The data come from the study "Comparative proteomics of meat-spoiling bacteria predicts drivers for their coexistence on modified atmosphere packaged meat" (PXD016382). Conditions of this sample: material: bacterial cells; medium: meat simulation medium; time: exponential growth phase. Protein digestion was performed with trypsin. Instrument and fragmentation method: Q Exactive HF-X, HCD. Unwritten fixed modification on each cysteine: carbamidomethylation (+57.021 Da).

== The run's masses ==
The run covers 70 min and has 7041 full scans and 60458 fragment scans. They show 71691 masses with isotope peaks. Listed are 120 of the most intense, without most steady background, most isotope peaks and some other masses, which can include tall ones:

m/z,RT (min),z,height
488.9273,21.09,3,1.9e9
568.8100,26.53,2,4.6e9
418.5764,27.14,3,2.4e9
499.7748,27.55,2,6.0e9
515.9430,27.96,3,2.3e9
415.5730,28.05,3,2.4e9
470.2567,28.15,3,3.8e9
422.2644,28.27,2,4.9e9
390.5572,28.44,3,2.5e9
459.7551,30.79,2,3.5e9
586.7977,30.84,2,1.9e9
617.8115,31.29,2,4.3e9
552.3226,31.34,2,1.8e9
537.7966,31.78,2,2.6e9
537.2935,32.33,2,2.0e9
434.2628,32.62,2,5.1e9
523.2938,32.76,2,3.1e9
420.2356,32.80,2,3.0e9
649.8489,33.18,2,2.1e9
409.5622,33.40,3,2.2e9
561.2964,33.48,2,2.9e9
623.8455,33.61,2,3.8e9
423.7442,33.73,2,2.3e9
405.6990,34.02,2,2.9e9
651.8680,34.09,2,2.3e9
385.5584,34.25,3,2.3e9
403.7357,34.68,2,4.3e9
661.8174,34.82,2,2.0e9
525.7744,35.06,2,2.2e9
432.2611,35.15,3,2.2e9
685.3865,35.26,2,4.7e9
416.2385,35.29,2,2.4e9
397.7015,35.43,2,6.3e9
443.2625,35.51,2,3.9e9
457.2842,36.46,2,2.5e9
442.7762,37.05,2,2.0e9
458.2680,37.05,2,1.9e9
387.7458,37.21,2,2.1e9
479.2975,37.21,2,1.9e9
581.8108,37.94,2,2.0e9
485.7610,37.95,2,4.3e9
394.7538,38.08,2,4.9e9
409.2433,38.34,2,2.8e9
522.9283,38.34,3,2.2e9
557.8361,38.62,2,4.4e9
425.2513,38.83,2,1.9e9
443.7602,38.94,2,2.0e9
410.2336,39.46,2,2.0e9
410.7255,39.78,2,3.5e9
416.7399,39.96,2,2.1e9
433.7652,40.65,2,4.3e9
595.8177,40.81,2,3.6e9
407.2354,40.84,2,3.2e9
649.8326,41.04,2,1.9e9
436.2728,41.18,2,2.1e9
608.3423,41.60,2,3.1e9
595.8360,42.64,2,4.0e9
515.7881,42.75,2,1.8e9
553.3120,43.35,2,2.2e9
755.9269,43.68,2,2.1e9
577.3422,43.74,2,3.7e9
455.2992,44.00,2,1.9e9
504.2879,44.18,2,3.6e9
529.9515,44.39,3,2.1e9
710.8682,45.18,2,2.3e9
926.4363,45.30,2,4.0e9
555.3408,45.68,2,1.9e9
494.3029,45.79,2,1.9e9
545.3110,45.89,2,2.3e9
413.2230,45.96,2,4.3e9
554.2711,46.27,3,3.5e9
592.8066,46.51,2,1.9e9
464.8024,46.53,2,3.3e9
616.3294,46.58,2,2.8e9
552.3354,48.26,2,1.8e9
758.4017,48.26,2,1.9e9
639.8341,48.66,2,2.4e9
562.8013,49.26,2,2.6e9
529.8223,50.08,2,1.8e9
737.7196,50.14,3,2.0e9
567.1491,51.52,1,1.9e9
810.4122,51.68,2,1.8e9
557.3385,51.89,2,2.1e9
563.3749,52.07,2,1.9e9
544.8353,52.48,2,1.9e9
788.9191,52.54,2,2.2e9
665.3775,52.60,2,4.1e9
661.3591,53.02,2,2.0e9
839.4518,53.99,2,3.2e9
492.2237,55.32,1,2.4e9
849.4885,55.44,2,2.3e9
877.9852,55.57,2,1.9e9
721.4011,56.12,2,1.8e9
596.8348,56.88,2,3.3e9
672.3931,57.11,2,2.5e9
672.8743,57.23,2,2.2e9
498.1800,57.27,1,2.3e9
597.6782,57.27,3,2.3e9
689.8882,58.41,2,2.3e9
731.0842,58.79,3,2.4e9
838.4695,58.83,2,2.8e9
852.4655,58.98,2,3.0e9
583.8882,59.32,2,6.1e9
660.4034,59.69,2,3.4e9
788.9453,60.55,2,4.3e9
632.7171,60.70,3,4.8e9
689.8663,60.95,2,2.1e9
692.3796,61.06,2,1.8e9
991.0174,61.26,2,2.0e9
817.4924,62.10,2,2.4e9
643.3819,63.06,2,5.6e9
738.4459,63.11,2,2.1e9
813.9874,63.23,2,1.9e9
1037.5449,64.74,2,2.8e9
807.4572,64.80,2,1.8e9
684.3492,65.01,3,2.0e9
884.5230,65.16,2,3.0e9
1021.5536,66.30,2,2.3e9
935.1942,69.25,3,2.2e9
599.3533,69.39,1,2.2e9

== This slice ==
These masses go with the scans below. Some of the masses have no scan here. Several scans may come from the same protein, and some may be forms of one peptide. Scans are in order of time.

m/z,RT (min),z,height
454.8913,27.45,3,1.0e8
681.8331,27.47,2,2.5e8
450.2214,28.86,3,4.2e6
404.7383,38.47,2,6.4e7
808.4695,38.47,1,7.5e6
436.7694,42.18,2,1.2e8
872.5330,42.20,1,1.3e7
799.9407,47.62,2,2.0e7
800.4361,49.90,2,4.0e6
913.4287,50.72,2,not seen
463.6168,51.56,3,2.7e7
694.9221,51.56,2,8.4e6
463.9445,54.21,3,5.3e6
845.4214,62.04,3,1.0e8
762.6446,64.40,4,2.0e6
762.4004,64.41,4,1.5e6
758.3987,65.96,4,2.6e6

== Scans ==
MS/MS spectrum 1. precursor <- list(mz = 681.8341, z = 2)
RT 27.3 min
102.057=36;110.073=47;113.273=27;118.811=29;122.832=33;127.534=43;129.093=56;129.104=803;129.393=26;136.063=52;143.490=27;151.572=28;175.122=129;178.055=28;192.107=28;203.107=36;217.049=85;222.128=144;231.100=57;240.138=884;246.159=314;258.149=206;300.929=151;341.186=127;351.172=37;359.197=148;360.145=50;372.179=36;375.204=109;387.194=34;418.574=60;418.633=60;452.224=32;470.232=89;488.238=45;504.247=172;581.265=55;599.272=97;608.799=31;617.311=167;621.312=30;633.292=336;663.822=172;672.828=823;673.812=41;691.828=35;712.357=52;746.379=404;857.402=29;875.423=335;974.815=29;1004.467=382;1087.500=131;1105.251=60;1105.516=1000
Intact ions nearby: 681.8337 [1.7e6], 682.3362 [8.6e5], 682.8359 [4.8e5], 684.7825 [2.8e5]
Call: EKTEEIEEEAR (prob. 99%)
Source protein: Global transcriptional regulator CodY (codY, A0A1D2KW56)
Ions assigned: 102.057 [a1]; 175.122 [y1]; 203.107 [internal TE-28]; 231.100 [internal TE]; 240.138 [b2-18]; 246.159 [y2]; 258.149 [b2]; 341.186 [b3-18]; 359.197 [b3]; 360.145 [internal TEE]; 372.179 [internal EEI]; 375.204 [y3]; 470.232 [b4-18]; 488.238 [b4]; 504.247 [y4]; 599.272 [b5-18]; 608.799 [y10-17^2]; 617.311 [y10^2]; 633.292 [y5]; 672.828 [precursor-18^2]; 712.357 [b6-18]; 746.379 [y6]; 875.423 [y7]; 1004.467 [y8]; 1087.500 [y9-18]; 1105.516 [y9]

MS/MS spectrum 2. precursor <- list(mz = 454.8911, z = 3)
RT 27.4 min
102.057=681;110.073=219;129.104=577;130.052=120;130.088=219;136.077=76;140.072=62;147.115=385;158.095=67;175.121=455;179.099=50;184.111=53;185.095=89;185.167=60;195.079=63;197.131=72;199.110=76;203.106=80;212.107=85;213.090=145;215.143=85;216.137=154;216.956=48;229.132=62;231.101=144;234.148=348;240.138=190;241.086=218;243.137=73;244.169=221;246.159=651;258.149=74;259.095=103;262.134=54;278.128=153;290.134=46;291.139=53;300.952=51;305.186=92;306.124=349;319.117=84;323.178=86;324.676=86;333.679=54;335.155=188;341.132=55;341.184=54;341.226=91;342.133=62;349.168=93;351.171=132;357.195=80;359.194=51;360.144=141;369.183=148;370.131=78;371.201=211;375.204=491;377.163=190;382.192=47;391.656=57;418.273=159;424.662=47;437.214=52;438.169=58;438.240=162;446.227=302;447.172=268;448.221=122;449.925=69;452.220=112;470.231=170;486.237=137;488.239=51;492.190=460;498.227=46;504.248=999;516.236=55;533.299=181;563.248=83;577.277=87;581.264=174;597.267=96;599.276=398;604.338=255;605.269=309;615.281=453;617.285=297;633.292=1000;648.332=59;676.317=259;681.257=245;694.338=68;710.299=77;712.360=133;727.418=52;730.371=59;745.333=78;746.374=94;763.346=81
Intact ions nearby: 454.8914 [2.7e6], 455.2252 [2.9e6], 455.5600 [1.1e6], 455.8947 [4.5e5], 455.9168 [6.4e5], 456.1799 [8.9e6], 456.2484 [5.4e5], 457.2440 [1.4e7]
Same neutral mass as scan 1, in a different charge state and at about the same time. Shared peaks include scan 1's b3, b4, y1, y2, y3, y4, y5 and y6.
Call: EKTEEIEEEAR (prob. 99%)
Source protein: Global transcriptional regulator CodY (codY, A0A1D2KW56)
Ions assigned: 102.057 [a1]; 158.095 [y1-17]; 175.121 [y1]; 179.099 [y3-18^2]; 229.132 [y2-17]; 240.138 [b2-18]; 246.159 [y2]; 258.149 [b2]; 341.184 [b3-18]; 342.133 [internal TEE-18]; 357.195 [y3-18]; 359.194 [b3]; 360.144 [internal TEE]; 375.204 [y3]; 470.231 [b4-18]; 486.237 [y4-18]; 488.239 [b4]; 504.248 [y4]; 599.276 [b5-18]; 615.281 [y5-18]; 617.285 [b5]; 633.292 [y5]; 712.360 [b6-18]; 730.371 [b6]; 746.374 [y6]

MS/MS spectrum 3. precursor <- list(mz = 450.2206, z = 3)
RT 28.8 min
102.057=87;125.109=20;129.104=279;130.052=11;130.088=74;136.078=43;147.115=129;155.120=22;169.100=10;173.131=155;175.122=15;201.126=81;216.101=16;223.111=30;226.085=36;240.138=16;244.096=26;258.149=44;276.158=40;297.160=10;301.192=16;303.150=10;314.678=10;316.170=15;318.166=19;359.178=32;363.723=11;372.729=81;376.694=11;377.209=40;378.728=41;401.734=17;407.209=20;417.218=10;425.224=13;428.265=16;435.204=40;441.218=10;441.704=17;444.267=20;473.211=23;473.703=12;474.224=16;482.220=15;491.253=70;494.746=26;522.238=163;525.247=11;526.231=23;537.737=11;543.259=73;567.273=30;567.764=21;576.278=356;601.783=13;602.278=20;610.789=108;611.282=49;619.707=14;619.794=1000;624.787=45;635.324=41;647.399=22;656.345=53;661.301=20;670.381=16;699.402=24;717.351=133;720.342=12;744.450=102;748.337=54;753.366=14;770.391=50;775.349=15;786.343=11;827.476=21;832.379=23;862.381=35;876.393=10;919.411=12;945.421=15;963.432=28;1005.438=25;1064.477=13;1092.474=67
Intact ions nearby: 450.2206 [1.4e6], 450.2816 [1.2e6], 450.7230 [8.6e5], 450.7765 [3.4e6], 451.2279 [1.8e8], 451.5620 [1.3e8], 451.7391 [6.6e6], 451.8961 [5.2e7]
Call: ETIEEQQSQEK (prob. 90%)
Source protein: Cadmium-translocating P-type ATPase (cadA, A0ABS7V426, Leuconostoc gelidum)
Ions assigned: 102.057 [a1]; 129.104 [y1-18]; 130.088 [y1-17]; 147.115 [y1]; 258.149 [y2-18]; 276.158 [y2]; 474.224 [y4-17]; 491.253 [y4]; 601.783 [y10-17^2]; 602.278 [b5]; 876.393 [y7]; 945.421 [b8]; 1005.438 [y8]

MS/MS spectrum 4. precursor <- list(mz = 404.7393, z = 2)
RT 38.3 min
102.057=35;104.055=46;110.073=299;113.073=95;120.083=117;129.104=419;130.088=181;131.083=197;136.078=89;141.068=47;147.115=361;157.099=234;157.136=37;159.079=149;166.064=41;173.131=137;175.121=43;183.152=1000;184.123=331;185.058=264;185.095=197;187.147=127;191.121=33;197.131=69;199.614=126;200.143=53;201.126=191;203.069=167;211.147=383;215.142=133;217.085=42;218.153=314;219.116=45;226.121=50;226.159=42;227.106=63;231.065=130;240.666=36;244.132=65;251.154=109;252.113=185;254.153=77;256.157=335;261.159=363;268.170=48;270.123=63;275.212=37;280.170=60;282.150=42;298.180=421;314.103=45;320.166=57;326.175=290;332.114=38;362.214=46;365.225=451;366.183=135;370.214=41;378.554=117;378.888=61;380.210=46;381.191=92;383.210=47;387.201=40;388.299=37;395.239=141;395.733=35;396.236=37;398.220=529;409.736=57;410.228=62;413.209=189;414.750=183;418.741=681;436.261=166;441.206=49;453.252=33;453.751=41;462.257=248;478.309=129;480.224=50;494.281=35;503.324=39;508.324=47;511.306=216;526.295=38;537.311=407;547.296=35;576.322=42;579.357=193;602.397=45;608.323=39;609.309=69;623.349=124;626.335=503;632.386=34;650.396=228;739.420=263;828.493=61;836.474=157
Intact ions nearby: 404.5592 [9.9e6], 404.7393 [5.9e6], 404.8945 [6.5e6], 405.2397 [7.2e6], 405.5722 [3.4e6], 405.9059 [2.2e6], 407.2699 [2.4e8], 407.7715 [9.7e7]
Call: GTLTAFAK (prob. 99%)
Source protein: Phenylalanine--tRNA ligase alpha subunit (pheS, A0A1D2K9T7)
Ions assigned: 120.083 [imm. F]; 129.104 [y1-18]; 130.088 [y1-17]; 131.083 [a2]; 141.068 [b2-18]; 147.115 [y1]; 159.079 [b2]; 200.143 [y2-18]; 201.126 [y2-17]; 218.153 [y2]; 254.153 [b3-18]; 365.225 [y3]; 395.733 [precursor-18^2]; 436.261 [y4]; 537.311 [y5]; 632.386 [y6-18]; 650.396 [y6]

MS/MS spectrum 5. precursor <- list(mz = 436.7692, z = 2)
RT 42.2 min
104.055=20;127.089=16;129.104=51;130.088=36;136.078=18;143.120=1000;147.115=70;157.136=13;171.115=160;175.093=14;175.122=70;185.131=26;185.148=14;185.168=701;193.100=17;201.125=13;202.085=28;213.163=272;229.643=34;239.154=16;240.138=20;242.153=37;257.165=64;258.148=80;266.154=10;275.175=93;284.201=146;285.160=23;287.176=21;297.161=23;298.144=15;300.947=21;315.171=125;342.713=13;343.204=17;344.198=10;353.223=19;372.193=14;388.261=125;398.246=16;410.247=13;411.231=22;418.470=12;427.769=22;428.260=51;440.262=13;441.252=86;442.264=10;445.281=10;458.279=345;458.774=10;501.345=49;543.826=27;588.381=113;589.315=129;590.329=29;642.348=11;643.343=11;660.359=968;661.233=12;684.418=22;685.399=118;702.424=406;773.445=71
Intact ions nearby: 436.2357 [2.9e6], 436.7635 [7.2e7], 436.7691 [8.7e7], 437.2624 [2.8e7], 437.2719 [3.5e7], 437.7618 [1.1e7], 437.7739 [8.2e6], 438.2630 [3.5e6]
Call: GINSLLQK (prob. 99%)
Source protein: Global transcriptional regulator CodY (codY, A0A1D2KW56)
Ions assigned: 129.104 [y1-18]; 130.088 [y1-17]; 143.120 [a2]; 147.115 [y1]; 171.115 [b2]; 257.165 [a3]; 258.148 [y2-17]; 275.175 [y2]; 285.160 [b3]; 297.161 [internal INS-18]; 315.171 [internal INS]; 342.713 [y6-18^2]; 343.204 [y6-17^2]; 344.198 [a4]; 372.193 [b4]; 388.261 [y3]; 427.769 [precursor-18^2]; 428.260 [precursor-17^2]; 501.345 [y4]; 588.381 [y5]; 684.418 [y6-18]; 685.399 [y6-17]; 702.424 [y6]

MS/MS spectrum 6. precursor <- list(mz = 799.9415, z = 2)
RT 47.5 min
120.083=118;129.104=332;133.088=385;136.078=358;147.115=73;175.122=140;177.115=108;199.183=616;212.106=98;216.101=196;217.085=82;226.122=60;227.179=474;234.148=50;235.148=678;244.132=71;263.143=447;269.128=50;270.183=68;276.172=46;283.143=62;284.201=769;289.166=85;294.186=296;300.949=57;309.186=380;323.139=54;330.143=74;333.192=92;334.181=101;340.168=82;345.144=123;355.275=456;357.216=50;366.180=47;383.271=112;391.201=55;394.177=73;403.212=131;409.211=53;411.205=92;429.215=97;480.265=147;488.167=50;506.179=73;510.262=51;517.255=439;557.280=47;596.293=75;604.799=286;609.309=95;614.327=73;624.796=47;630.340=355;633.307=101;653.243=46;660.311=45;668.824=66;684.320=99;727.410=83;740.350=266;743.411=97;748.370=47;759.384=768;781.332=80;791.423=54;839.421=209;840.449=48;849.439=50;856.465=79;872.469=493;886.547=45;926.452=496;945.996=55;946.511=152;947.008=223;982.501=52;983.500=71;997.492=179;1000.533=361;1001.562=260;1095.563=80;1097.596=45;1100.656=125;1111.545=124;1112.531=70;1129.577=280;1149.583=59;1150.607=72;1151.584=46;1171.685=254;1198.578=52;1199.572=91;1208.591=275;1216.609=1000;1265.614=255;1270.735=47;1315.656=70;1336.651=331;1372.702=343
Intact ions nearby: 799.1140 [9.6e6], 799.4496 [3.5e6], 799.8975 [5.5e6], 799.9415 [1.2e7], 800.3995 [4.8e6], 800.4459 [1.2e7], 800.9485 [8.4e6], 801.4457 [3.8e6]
Call: LLGVSEQIEINNNR (prob. 99%)
Source protein: Global transcriptional regulator CodY (codY, A0A1D2KW56)
Ions assigned: 175.122 [y1]; 199.183 [a2]; 226.122 [internal GVS-18]; 227.179 [b2]; 244.132 [internal GVS]; 270.183 [internal LGV]; 284.201 [b3]; 289.166 [y2]; 345.144 [internal SEQ]; 355.275 [a4]; 357.216 [internal LGVS]; 383.271 [b4]; 403.212 [y3]; 517.255 [y4]; 630.340 [y5]; 727.410 [b7]; 759.384 [y6]; 791.423 [precursor-17^2]; 872.469 [y7]; 983.500 [y8-17]; 1000.533 [y8]; 1129.577 [y9]; 1199.572 [y10-17]; 1216.609 [y10]; 1372.702 [y12]
Probable second peptide in the scan: YVAGPNASVMEFGTR (2+), giving 263.143 [b2]; 276.172 [y2]; 333.192 [y3]; 334.181 [b3]; 391.201 [b4]; 480.265 [y4]; 609.309 [y5]; 740.350 [y6]; 839.421 [y7]; 926.452 [y8]; 997.492 [y9]; 1208.591 [y11]; 1265.614 [y12]; 1336.651 [y13]

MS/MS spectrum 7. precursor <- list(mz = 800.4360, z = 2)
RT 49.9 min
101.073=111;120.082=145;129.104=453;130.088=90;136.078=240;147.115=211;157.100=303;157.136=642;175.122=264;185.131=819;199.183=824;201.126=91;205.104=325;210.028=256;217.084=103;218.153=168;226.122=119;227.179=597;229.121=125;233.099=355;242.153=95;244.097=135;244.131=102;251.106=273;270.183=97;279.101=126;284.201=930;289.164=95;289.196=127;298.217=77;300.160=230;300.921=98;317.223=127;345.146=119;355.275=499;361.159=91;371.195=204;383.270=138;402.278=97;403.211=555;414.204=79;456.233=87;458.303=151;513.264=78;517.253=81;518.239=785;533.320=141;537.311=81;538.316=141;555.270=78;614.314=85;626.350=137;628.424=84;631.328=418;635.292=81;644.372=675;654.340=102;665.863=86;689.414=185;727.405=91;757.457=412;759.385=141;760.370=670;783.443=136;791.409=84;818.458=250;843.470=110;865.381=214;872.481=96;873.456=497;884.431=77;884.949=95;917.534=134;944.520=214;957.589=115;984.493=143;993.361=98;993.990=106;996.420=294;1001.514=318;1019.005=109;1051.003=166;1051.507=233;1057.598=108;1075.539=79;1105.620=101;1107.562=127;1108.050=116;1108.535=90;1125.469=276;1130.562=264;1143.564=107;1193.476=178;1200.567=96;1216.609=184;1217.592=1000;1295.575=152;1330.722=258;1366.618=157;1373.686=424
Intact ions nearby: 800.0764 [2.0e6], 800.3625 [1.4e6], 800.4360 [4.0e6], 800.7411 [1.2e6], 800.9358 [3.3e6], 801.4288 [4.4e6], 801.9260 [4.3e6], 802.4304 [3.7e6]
Against scan 6, this peptide measures about 0.99 Da heavier. Shared peaks include that scan's b2, b3, b4, b7, y1, y2 and y3. Shifted by that mass: scan 6's y4 to 518.239, y5 to 631.328, y6 to 760.370, y7 to 873.456, y8 to 1001.514.
Call: LLGVSEQIEIN[Deamidated]NNR (prob. 98%)
Source protein: Global transcriptional regulator CodY (codY, A0A1D2KW56)
Ions assigned: 101.073 [imm. Q]; 175.122 [y1]; 199.183 [a2]; 226.122 [internal GVS-18]; 227.179 [b2]; 244.131 [internal GVS]; 270.183 [internal LGV]; 284.201 [b3]; 289.164 [y2]; 345.146 [internal SEQ]; 355.275 [a4]; 371.195 [internal EQI]; 383.270 [b4]; 403.211 [y3]; 518.239 [y4]; 631.328 [y5]; 727.405 [b7]; 760.370 [y6]; 873.456 [y7]; 984.493 [y8-17]; 1001.514 [y8]; 1130.562 [y9]; 1200.567 [y10-17]; 1217.592 [y10]; 1373.686 [y12]

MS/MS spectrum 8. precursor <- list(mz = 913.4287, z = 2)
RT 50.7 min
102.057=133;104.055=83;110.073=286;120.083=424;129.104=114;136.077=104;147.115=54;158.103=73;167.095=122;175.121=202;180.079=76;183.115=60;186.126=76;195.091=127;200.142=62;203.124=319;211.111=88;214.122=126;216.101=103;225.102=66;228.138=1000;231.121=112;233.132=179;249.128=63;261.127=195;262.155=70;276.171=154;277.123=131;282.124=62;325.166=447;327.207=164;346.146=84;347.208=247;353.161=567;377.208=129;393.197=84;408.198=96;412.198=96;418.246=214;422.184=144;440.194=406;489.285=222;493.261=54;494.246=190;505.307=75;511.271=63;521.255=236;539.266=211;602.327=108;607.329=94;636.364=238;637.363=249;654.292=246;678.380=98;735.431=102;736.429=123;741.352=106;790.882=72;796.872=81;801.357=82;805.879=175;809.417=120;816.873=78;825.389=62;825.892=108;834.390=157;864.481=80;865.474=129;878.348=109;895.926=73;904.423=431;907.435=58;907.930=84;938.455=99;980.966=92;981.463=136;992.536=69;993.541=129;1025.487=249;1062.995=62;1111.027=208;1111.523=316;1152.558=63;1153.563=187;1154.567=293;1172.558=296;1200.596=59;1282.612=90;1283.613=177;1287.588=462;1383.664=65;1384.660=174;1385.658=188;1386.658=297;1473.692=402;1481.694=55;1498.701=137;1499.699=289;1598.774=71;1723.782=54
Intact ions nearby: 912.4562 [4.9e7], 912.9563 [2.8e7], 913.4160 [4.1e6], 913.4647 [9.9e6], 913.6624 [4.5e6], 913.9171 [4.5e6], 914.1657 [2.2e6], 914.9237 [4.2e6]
Call: SAGHSVDFSEMALTMSR (prob. 99%)
Source protein: Global transcriptional regulator CodY (codY, A0A1D2KW56)
Ions assigned: 102.057 [imm. E]; 104.055 [imm. M]; 110.073 [imm. H]; 120.083 [imm. F]; 175.121 [y1]; 216.101 [b3]; 262.155 [y2]; 282.124 [internal GHS]; 325.166 [a4]; 353.161 [b4]; 393.197 [y3]; 412.198 [a5]; 422.184 [b5-18]; 440.194 [b5]; 494.246 [y4]; 511.271 [a6]; 521.255 [b6-18]; 539.266 [b6]; 607.329 [y5]; 654.292 [b7]; 796.872 [y14-18^2]; 801.357 [b8]; 805.879 [y14^2]; 809.417 [y7]; 825.389 [y15-18^2]; 825.892 [y15-18^2 M+1]; 834.390 [y15^2]; 904.423 [precursor-18^2]; 938.455 [y8]; 1025.487 [y9]; 1172.558 [y10]; 1287.588 [y11]; 1386.658 [y12]; 1473.692 [y13]
Probable second peptide in the scan: INVNTECQEVFAAATR (2+), giving 228.138 [b2]; 276.171 [y2]; 327.207 [b3]; 347.208 [y3]; 418.246 [y4]; 489.285 [y5]; 1152.558 [y10]

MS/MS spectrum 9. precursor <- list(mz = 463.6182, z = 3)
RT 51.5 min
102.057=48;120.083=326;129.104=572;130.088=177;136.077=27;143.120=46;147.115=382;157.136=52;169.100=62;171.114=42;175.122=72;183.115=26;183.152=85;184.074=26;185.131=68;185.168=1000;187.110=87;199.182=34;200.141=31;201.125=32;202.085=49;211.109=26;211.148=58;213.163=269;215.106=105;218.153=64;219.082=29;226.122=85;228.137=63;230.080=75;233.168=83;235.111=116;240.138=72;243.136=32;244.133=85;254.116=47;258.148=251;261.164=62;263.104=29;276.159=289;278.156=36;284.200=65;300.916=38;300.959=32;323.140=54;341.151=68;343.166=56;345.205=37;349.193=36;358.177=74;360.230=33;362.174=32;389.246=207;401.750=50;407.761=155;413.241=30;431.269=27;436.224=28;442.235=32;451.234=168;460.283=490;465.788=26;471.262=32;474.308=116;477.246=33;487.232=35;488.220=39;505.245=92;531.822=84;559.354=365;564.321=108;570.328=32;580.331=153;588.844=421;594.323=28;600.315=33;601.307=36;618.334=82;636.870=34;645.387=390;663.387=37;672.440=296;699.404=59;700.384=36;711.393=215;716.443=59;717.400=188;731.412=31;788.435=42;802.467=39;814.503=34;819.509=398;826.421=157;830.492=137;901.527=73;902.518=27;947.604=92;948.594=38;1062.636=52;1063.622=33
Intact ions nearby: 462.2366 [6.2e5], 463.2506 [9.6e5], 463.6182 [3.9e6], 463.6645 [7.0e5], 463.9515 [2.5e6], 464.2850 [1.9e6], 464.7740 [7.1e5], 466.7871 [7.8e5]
Call: VLNDKFLVALEK (prob. 99%)
Source protein: Global transcriptional regulator CodY (codY, A0A1D2KW56)
Ions assigned: 102.057 [imm. E]; 120.083 [imm. F]; 129.104 [y1-18]; 130.088 [y1-17]; 143.120 [internal VA-28]; 147.115 [y1]; 157.136 [internal AL-28]; 171.114 [internal VA]; 185.131 [internal AL]; 185.168 [a2]; 200.141 [internal LN-28]; 202.085 [internal ND-28]; 213.163 [b2]; 228.137 [internal LN]; 230.080 [internal ND]; 233.168 [internal FL-28]; 243.136 [internal LE]; 244.133 [internal DK]; 258.148 [y2-18]; 261.164 [internal FL]; 276.159 [y2]; 284.200 [internal LVA]; 343.166 [internal LND]; 358.177 [internal NDK]; 389.246 [y3]; 401.750 [y7-17^2]; 431.269 [internal FLVA]; 442.235 [b4]; 460.283 [y4]; 471.262 [internal LNDK]; 474.308 [y8^2]; 505.245 [internal NDKF]; 531.822 [y9^2]; 559.354 [y5]; 570.328 [b5]; 580.331 [y10-17^2]; 588.844 [y10^2]; 636.870 [y11-17^2]; 645.387 [y11^2]; 672.440 [y6]; 700.384 [b6-17]; 717.400 [b6]; 819.509 [y7]; 830.492 [b7]; 947.604 [y8]; 1062.636 [y9]
Probable second peptide in the scan: VDFIFER (2+), giving 175.122 [y1]; 215.106 [b2]; 362.174 [b3]; 451.234 [y3]; 564.321 [y4]; 711.393 [y5]; 826.421 [y6]

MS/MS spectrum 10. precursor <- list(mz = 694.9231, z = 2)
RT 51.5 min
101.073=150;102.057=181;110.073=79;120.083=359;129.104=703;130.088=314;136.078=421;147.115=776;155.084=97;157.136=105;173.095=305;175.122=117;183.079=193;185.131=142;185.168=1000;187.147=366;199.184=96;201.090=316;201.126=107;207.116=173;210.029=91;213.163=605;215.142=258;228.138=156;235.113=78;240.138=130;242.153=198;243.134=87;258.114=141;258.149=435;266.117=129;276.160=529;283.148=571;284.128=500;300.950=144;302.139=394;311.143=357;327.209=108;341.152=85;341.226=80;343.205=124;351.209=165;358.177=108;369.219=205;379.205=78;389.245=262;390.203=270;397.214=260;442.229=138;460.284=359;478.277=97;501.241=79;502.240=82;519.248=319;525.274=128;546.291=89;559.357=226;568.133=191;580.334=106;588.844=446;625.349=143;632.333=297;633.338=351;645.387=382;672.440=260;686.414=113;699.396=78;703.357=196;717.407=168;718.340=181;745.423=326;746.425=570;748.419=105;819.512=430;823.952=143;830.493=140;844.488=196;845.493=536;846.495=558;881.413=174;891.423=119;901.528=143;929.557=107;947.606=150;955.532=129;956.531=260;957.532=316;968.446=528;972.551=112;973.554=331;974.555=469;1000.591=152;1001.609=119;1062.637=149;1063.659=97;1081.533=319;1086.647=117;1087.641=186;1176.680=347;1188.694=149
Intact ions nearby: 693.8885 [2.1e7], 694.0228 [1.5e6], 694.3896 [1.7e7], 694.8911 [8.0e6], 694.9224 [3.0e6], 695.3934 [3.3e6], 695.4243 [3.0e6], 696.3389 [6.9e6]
The same neutral mass as scan 9, at another charge and at about the same time. Shared peaks include that scan's y4, y5, y6, y7, y8, y9, y10^2 and y11^2.
Call: VLNDKFLVALEK (prob. 99%)
Source protein: Global transcriptional regulator CodY (codY, A0A1D2KW56)
Ions assigned: 102.057 [imm. E]; 120.083 [imm. F]; 129.104 [y1-18]; 130.088 [y1-17]; 147.115 [y1]; 185.168 [a2]; 213.163 [b2]; 258.149 [y2-18]; 276.160 [y2]; 327.209 [b3]; 358.177 [internal NDK]; 389.245 [y3]; 460.284 [y4]; 559.357 [y5]; 580.334 [y10-17^2]; 588.844 [y10^2]; 645.387 [y11^2]; 672.440 [y6]; 686.414 [precursor-17^2]; 699.396 [b6-18]; 717.407 [b6]; 819.512 [y7]; 830.493 [b7]; 929.557 [b8]; 947.606 [y8]; 1000.591 [b9]; 1062.637 [y9]; 1176.680 [y10]
Probable second peptide in the scan: EATLQVLIENEK (2+), giving 201.090 [b2]; 302.139 [b3]; 390.203 [y3]; 519.248 [y4]; 632.333 [y5]; 745.423 [y6]; 844.488 [y7]; 972.551 [y8]

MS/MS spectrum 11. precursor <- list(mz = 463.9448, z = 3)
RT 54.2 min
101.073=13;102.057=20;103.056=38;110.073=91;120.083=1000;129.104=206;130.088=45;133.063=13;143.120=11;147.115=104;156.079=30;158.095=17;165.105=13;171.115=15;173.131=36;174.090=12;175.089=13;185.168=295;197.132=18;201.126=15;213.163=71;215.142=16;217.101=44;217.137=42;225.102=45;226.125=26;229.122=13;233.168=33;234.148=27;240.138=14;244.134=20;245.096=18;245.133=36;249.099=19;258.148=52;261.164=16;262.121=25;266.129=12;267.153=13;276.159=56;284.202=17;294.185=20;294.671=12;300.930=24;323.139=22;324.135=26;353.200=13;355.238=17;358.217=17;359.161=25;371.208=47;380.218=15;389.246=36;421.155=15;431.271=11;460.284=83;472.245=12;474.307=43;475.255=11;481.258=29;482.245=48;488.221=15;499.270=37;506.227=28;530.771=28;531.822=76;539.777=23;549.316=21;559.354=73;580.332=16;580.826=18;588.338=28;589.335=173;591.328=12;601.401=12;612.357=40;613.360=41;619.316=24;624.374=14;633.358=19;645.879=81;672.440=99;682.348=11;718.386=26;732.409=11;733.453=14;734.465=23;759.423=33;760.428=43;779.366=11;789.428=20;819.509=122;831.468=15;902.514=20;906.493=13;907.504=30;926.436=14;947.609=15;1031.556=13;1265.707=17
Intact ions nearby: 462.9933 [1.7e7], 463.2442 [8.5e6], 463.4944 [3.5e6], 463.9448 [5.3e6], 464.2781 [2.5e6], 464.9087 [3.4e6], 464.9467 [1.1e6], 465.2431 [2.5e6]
Against scan 9, this peptide measures about 0.98 Da heavier. Shared peaks include scan 9's y3, y4, y5, y6, y7, y8, y8^2 and y9^2. Shifted by that mass, divided by the ion's charge: scan 9's b6 to 718.386, b7 to 831.468, y10^2 to 589.335, y11^2 to 645.879.
Call: VLN[Deamidated]DKFLVALEK (prob. 99%)
Source protein: Global transcriptional regulator CodY (codY, A0A1D2KW56)
Ions assigned: 102.057 [imm. E]; 120.083 [imm. F]; 129.104 [y1-18]; 130.088 [y1-17]; 143.120 [internal VA-28]; 147.115 [y1]; 171.115 [internal VA]; 185.168 [a2]; 201.126 [internal LN[Deamidated]-28]; 213.163 [b2]; 229.122 [internal LN[Deamidated]]; 233.168 [internal FL-28]; 244.134 [internal DK]; 258.148 [y2-18]; 261.164 [internal FL]; 276.159 [y2]; 284.202 [internal LVA]; 359.161 [internal N[Deamidated]DK]; 389.246 [y3]; 431.271 [internal FLVA]; 460.284 [y4]; 472.245 [internal LN[Deamidated]DK]; 474.307 [y8^2]; 531.822 [y9^2]; 559.354 [y5]; 580.332 [y10-18^2]; 580.826 [y10-17^2]; 589.335 [y10^2]; 613.360 [b11-18^2]; 645.879 [y11^2]; 672.440 [y6]; 718.386 [b6]; 819.509 [y7]; 831.468 [b7]; 947.609 [y8]

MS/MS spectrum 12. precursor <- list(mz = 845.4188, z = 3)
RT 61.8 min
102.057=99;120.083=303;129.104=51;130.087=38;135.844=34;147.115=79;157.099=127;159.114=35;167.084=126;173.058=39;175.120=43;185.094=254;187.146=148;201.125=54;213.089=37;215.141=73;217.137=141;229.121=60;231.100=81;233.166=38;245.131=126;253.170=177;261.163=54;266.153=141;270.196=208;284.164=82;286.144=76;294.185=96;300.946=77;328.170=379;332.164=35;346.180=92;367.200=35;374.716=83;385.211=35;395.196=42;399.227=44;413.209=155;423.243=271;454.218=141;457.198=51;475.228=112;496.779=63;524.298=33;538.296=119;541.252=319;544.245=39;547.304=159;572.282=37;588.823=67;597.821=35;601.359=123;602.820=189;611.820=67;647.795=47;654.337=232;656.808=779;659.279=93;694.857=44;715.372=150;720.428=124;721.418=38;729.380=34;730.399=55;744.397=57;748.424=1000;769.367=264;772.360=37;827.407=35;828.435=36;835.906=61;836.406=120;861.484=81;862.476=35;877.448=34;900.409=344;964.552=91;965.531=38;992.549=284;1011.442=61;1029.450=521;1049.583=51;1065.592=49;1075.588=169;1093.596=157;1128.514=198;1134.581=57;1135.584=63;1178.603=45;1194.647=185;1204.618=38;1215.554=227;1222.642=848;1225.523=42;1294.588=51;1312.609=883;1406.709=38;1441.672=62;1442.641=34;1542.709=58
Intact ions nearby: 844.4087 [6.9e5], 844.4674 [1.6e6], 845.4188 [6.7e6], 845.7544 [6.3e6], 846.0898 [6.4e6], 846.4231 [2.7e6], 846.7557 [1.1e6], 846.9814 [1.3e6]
Call: LRPSFFPFTEPSVEMDISCFK (prob. 99%)
Source protein: Phenylalanine--tRNA ligase alpha subunit (pheS, A0A1D2K9T7)
Ions assigned: 102.057 [imm. E]; 120.083 [imm. F]; 129.104 [y1-18]; 130.087 [y1-17]; 147.115 [y1]; 157.099 [internal PS-28]; 167.084 [internal PS-18]; 185.094 [internal PS]; 201.125 [internal IS]; 213.089 [internal TE-18]; 217.137 [internal FP-28]; 229.121 [internal VE]; 231.100 [internal TE]; 245.131 [internal FP]; 253.170 [b2-17]; 266.153 [internal PSV-18]; 270.196 [b2]; 284.164 [internal PSV]; 294.185 [y2]; 328.170 [internal PFT-18]; 332.164 [internal PSF]; 346.180 [internal PFT]; 374.716 [b6^2]; 413.209 [internal EPSV]; 423.243 [b7^2]; 454.218 [y3]; 475.228 [internal PFTE]; 496.779 [b8^2]; 538.296 [b9-18^2]; 541.252 [y4]; 547.304 [b9^2]; 572.282 [internal PFTEP]; 601.359 [b5]; 602.820 [b10-18^2]; 611.820 [b10^2]; 654.337 [y5]; 656.808 [y11^2]; 659.279 [internal PSVEMD]; 694.857 [b12-18^2]; 720.428 [a6]; 744.397 [b13-18^2]; 748.424 [b6]; 769.367 [y6]; 900.409 [y7]; 964.552 [a8]; 992.549 [b8]; 1011.442 [y8-18]; 1029.450 [y8]; 1075.588 [b9-18]; 1093.596 [b9]; 1128.514 [y9]; 1194.647 [a10]; 1215.554 [y10]; 1222.642 [b10]; 1294.588 [y11-18]; 1312.609 [y11]; 1542.709 [y13]

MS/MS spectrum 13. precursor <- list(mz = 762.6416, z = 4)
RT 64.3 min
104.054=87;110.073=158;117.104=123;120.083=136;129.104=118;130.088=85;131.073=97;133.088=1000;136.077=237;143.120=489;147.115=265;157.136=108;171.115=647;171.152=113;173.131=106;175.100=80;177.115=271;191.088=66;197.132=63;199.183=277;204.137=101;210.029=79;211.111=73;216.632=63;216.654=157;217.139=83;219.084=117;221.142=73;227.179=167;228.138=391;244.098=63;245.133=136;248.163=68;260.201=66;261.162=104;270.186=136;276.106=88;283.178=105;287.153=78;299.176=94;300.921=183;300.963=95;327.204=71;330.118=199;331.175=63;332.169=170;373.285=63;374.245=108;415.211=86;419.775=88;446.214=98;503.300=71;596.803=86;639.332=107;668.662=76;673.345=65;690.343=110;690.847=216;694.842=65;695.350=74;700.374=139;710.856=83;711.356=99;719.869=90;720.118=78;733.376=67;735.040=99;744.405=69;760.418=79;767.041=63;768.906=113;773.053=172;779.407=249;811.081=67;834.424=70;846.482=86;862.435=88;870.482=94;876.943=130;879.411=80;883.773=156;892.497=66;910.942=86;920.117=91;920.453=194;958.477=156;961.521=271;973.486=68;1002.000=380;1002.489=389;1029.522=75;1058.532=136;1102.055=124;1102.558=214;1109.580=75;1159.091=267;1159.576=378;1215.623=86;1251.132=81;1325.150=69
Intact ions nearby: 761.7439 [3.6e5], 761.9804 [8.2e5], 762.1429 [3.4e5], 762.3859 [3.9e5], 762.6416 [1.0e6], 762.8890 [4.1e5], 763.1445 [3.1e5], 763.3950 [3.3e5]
Call: AVVQM[Oxidation]AINSLSYSEHGAIEHIFEELGGK selected as M+2 (prob. 90%); AVVQM[Oxidation]AIN[Deamidated]SLSYSEHGAIEHIFEELGGK selected as M+1 (prob. 5%)
Either deamidation, or the instrument picked a heavier isotope.
Source protein: Global transcriptional regulator CodY (codY, A0A1D2KW56)
Ions assigned under the best match: 104.054 [imm. M]; 110.073 [imm. H]; 120.083 [imm. F]; 129.104 [y1-18]; 130.088 [y1-17]; 136.077 [imm. Y]; 143.120 [a2]; 147.115 [y1]; 171.115 [b2]; 204.137 [y2]; 228.138 [internal LGG]; 261.162 [y3]; 270.186 [b3]; 299.176 [internal AIN]; 332.169 [internal M[Oxidation]AI]; 374.245 [y4]; 446.214 [internal VQM[Oxidation]A]; 694.842 [y25^4]; 700.374 [y13^2]; 735.040 [y20^3]; 768.906 [y14^2]; 773.053 [y21^3]; 779.407 [y7]; 834.424 [y23^3]; 876.943 [y16^2]; 892.497 [y8]; 958.477 [y17^2]; 1002.000 [y18^2]; 1058.532 [y19^2]; 1102.055 [y20^2]; 1102.558 [y20^2 M+1]; 1215.623 [y22^2]; 1251.132 [y23^2]

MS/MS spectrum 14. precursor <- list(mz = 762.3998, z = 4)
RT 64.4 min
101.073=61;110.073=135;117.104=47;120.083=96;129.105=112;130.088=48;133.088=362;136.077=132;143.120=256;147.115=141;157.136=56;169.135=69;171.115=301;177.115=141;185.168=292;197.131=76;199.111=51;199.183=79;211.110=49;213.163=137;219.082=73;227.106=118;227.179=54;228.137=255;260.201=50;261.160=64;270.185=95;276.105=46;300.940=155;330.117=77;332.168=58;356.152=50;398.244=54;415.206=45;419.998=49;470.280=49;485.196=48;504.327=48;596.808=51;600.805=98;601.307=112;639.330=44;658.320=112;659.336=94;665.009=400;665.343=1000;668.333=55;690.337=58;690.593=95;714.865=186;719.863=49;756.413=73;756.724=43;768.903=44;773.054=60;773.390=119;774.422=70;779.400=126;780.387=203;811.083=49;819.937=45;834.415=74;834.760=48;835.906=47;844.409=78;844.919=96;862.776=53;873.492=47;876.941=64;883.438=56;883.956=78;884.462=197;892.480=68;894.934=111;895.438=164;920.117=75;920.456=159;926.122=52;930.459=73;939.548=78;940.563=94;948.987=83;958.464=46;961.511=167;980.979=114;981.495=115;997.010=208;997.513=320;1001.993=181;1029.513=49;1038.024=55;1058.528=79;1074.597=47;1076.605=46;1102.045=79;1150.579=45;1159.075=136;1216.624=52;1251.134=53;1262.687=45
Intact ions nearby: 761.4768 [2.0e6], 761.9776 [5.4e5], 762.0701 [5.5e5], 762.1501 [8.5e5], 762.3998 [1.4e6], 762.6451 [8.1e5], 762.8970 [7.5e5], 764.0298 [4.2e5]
Call: AVVQM[Oxidation]AINSLSYSEHGAIEHIFEELGGK selected as M+1 (prob. 90%)
Source protein: Global transcriptional regulator CodY (codY, A0A1D2KW56)
Ions assigned: 101.073 [imm. Q]; 110.073 [imm. H]; 120.083 [imm. F]; 129.105 [y1-18]; 130.088 [y1-17]; 136.077 [imm. Y]; 143.120 [a2]; 147.115 [y1]; 171.115 [b2]; 228.137 [internal LGG]; 261.160 [y3]; 270.185 [b3]; 332.168 [internal M[Oxidation]AI]; 398.244 [b4]; 639.330 [y17^3]; 668.333 [y18^3]; 768.903 [y14^2]; 773.054 [y21^3]; 773.390 [y21^3 M+1]; 779.400 [y7]; 834.415 [y23^3]; 876.941 [y16^2]; 883.438 [y24^3]; 892.480 [y8]; 926.122 [y25^3]; 958.464 [y17^2]; 1001.993 [y18^2]; 1058.528 [y19^2]; 1102.045 [y20^2]; 1150.579 [y21-17^2]; 1159.075 [y21^2]; 1251.134 [y23^2]

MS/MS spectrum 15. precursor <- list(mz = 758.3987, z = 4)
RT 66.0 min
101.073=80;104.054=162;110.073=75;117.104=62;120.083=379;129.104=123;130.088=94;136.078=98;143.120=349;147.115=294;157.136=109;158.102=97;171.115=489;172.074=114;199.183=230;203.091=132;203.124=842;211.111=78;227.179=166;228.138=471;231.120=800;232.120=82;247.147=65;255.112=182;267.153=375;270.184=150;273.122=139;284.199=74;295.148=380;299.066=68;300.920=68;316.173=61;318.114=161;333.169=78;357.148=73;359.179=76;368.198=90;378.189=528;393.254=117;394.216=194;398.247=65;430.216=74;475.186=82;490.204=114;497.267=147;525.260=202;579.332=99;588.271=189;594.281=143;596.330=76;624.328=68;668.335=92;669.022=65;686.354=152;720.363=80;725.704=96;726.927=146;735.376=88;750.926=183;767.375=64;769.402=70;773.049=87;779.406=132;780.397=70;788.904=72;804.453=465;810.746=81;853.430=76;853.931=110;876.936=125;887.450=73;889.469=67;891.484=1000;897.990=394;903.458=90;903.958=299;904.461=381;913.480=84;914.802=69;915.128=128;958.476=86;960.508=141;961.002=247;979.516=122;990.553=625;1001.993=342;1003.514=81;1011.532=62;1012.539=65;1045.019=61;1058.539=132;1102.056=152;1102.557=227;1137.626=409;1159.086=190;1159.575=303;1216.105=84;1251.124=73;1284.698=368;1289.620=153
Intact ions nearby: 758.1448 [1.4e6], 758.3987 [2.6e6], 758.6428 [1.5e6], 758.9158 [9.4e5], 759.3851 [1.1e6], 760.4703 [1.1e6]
Call: AVVQMAINSLSYSEHGAIEHIFEELGGK selected as M+1 (prob. 80%); AVVQMAIN[Deamidated]SLSYSEHGAIEHIFEELGGK (prob. 5%)
Either deamidation, or the instrument picked a heavier isotope.
Source protein: Global transcriptional regulator CodY (codY, A0A1D2KW56)
Ions assigned under the best match: 101.073 [imm. Q]; 104.054 [imm. M]; 110.073 [imm. H]; 120.083 [imm. F]; 129.104 [y1-18]; 130.088 [y1-17]; 136.078 [imm. Y]; 143.120 [a2]; 147.115 [y1]; 171.115 [b2]; 270.184 [b3]; 398.247 [b4]; 668.335 [y18^3]; 773.049 [y21^3]; 779.406 [y7]; 810.746 [y22^3]; 876.936 [y16^2]; 958.476 [y17^2]; 1001.993 [y18^2]; 1011.532 [y9-18]; 1012.539 [y9-17]; 1058.539 [y19^2]; 1102.056 [y20^2]; 1102.557 [y20^2 M+1]; 1159.086 [y21^2]; 1251.124 [y23^2]

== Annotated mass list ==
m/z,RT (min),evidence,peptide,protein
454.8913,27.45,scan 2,EKTEEIEEEAR,codY
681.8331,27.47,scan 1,EKTEEIEEEAR,codY
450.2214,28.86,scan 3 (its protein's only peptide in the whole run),ETIEEQQSQEK,cadA (rests on one peptide)
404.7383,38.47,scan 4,GTLTAFAK,pheS
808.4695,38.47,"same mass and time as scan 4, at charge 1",GTLTAFAK,pheS
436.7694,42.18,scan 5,GINSLLQK,codY
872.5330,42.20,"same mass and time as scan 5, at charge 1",GINSLLQK,codY
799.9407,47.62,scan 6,LLGVSEQIEINNNR,codY
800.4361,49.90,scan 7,LLGVSEQIEIN[Deamidated]NNR,codY
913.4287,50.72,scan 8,SAGHSVDFSEMALTMSR,codY
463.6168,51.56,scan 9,VLNDKFLVALEK,codY
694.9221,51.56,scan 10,VLNDKFLVALEK,codY
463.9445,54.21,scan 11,VLN[Deamidated]DKFLVALEK,codY
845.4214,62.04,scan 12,LRPSFFPFTEPSVEMDISCFK,pheS
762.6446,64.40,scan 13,AVVQM[Oxidation]AINSLSYSEHGAIEHIFEELGGK selected as M+2,codY
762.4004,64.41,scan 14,AVVQM[Oxidation]AINSLSYSEHGAIEHIFEELGGK selected as M+1,codY
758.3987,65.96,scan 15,AVVQMAINSLSYSEHGAIEHIFEELGGK selected as M+1 (uncertain),codY

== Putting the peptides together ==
- Scans 1, 2, 5, 6, 7, 8, 9, 10, 11, 13, 14 and 15: 6 peptides of Global transcriptional regulator CodY (codY, A0A1D2KW56). These scans cover residues 11-35, 50-63, 159-169, 172-199 and 246-257 of its 260 residues.
- Scans 4 and 12: 2 peptides of Phenylalanine--tRNA ligase alpha subunit (pheS, A0A1D2K9T7). These scans cover residues 231-238 and 249-269 of its 347 residues.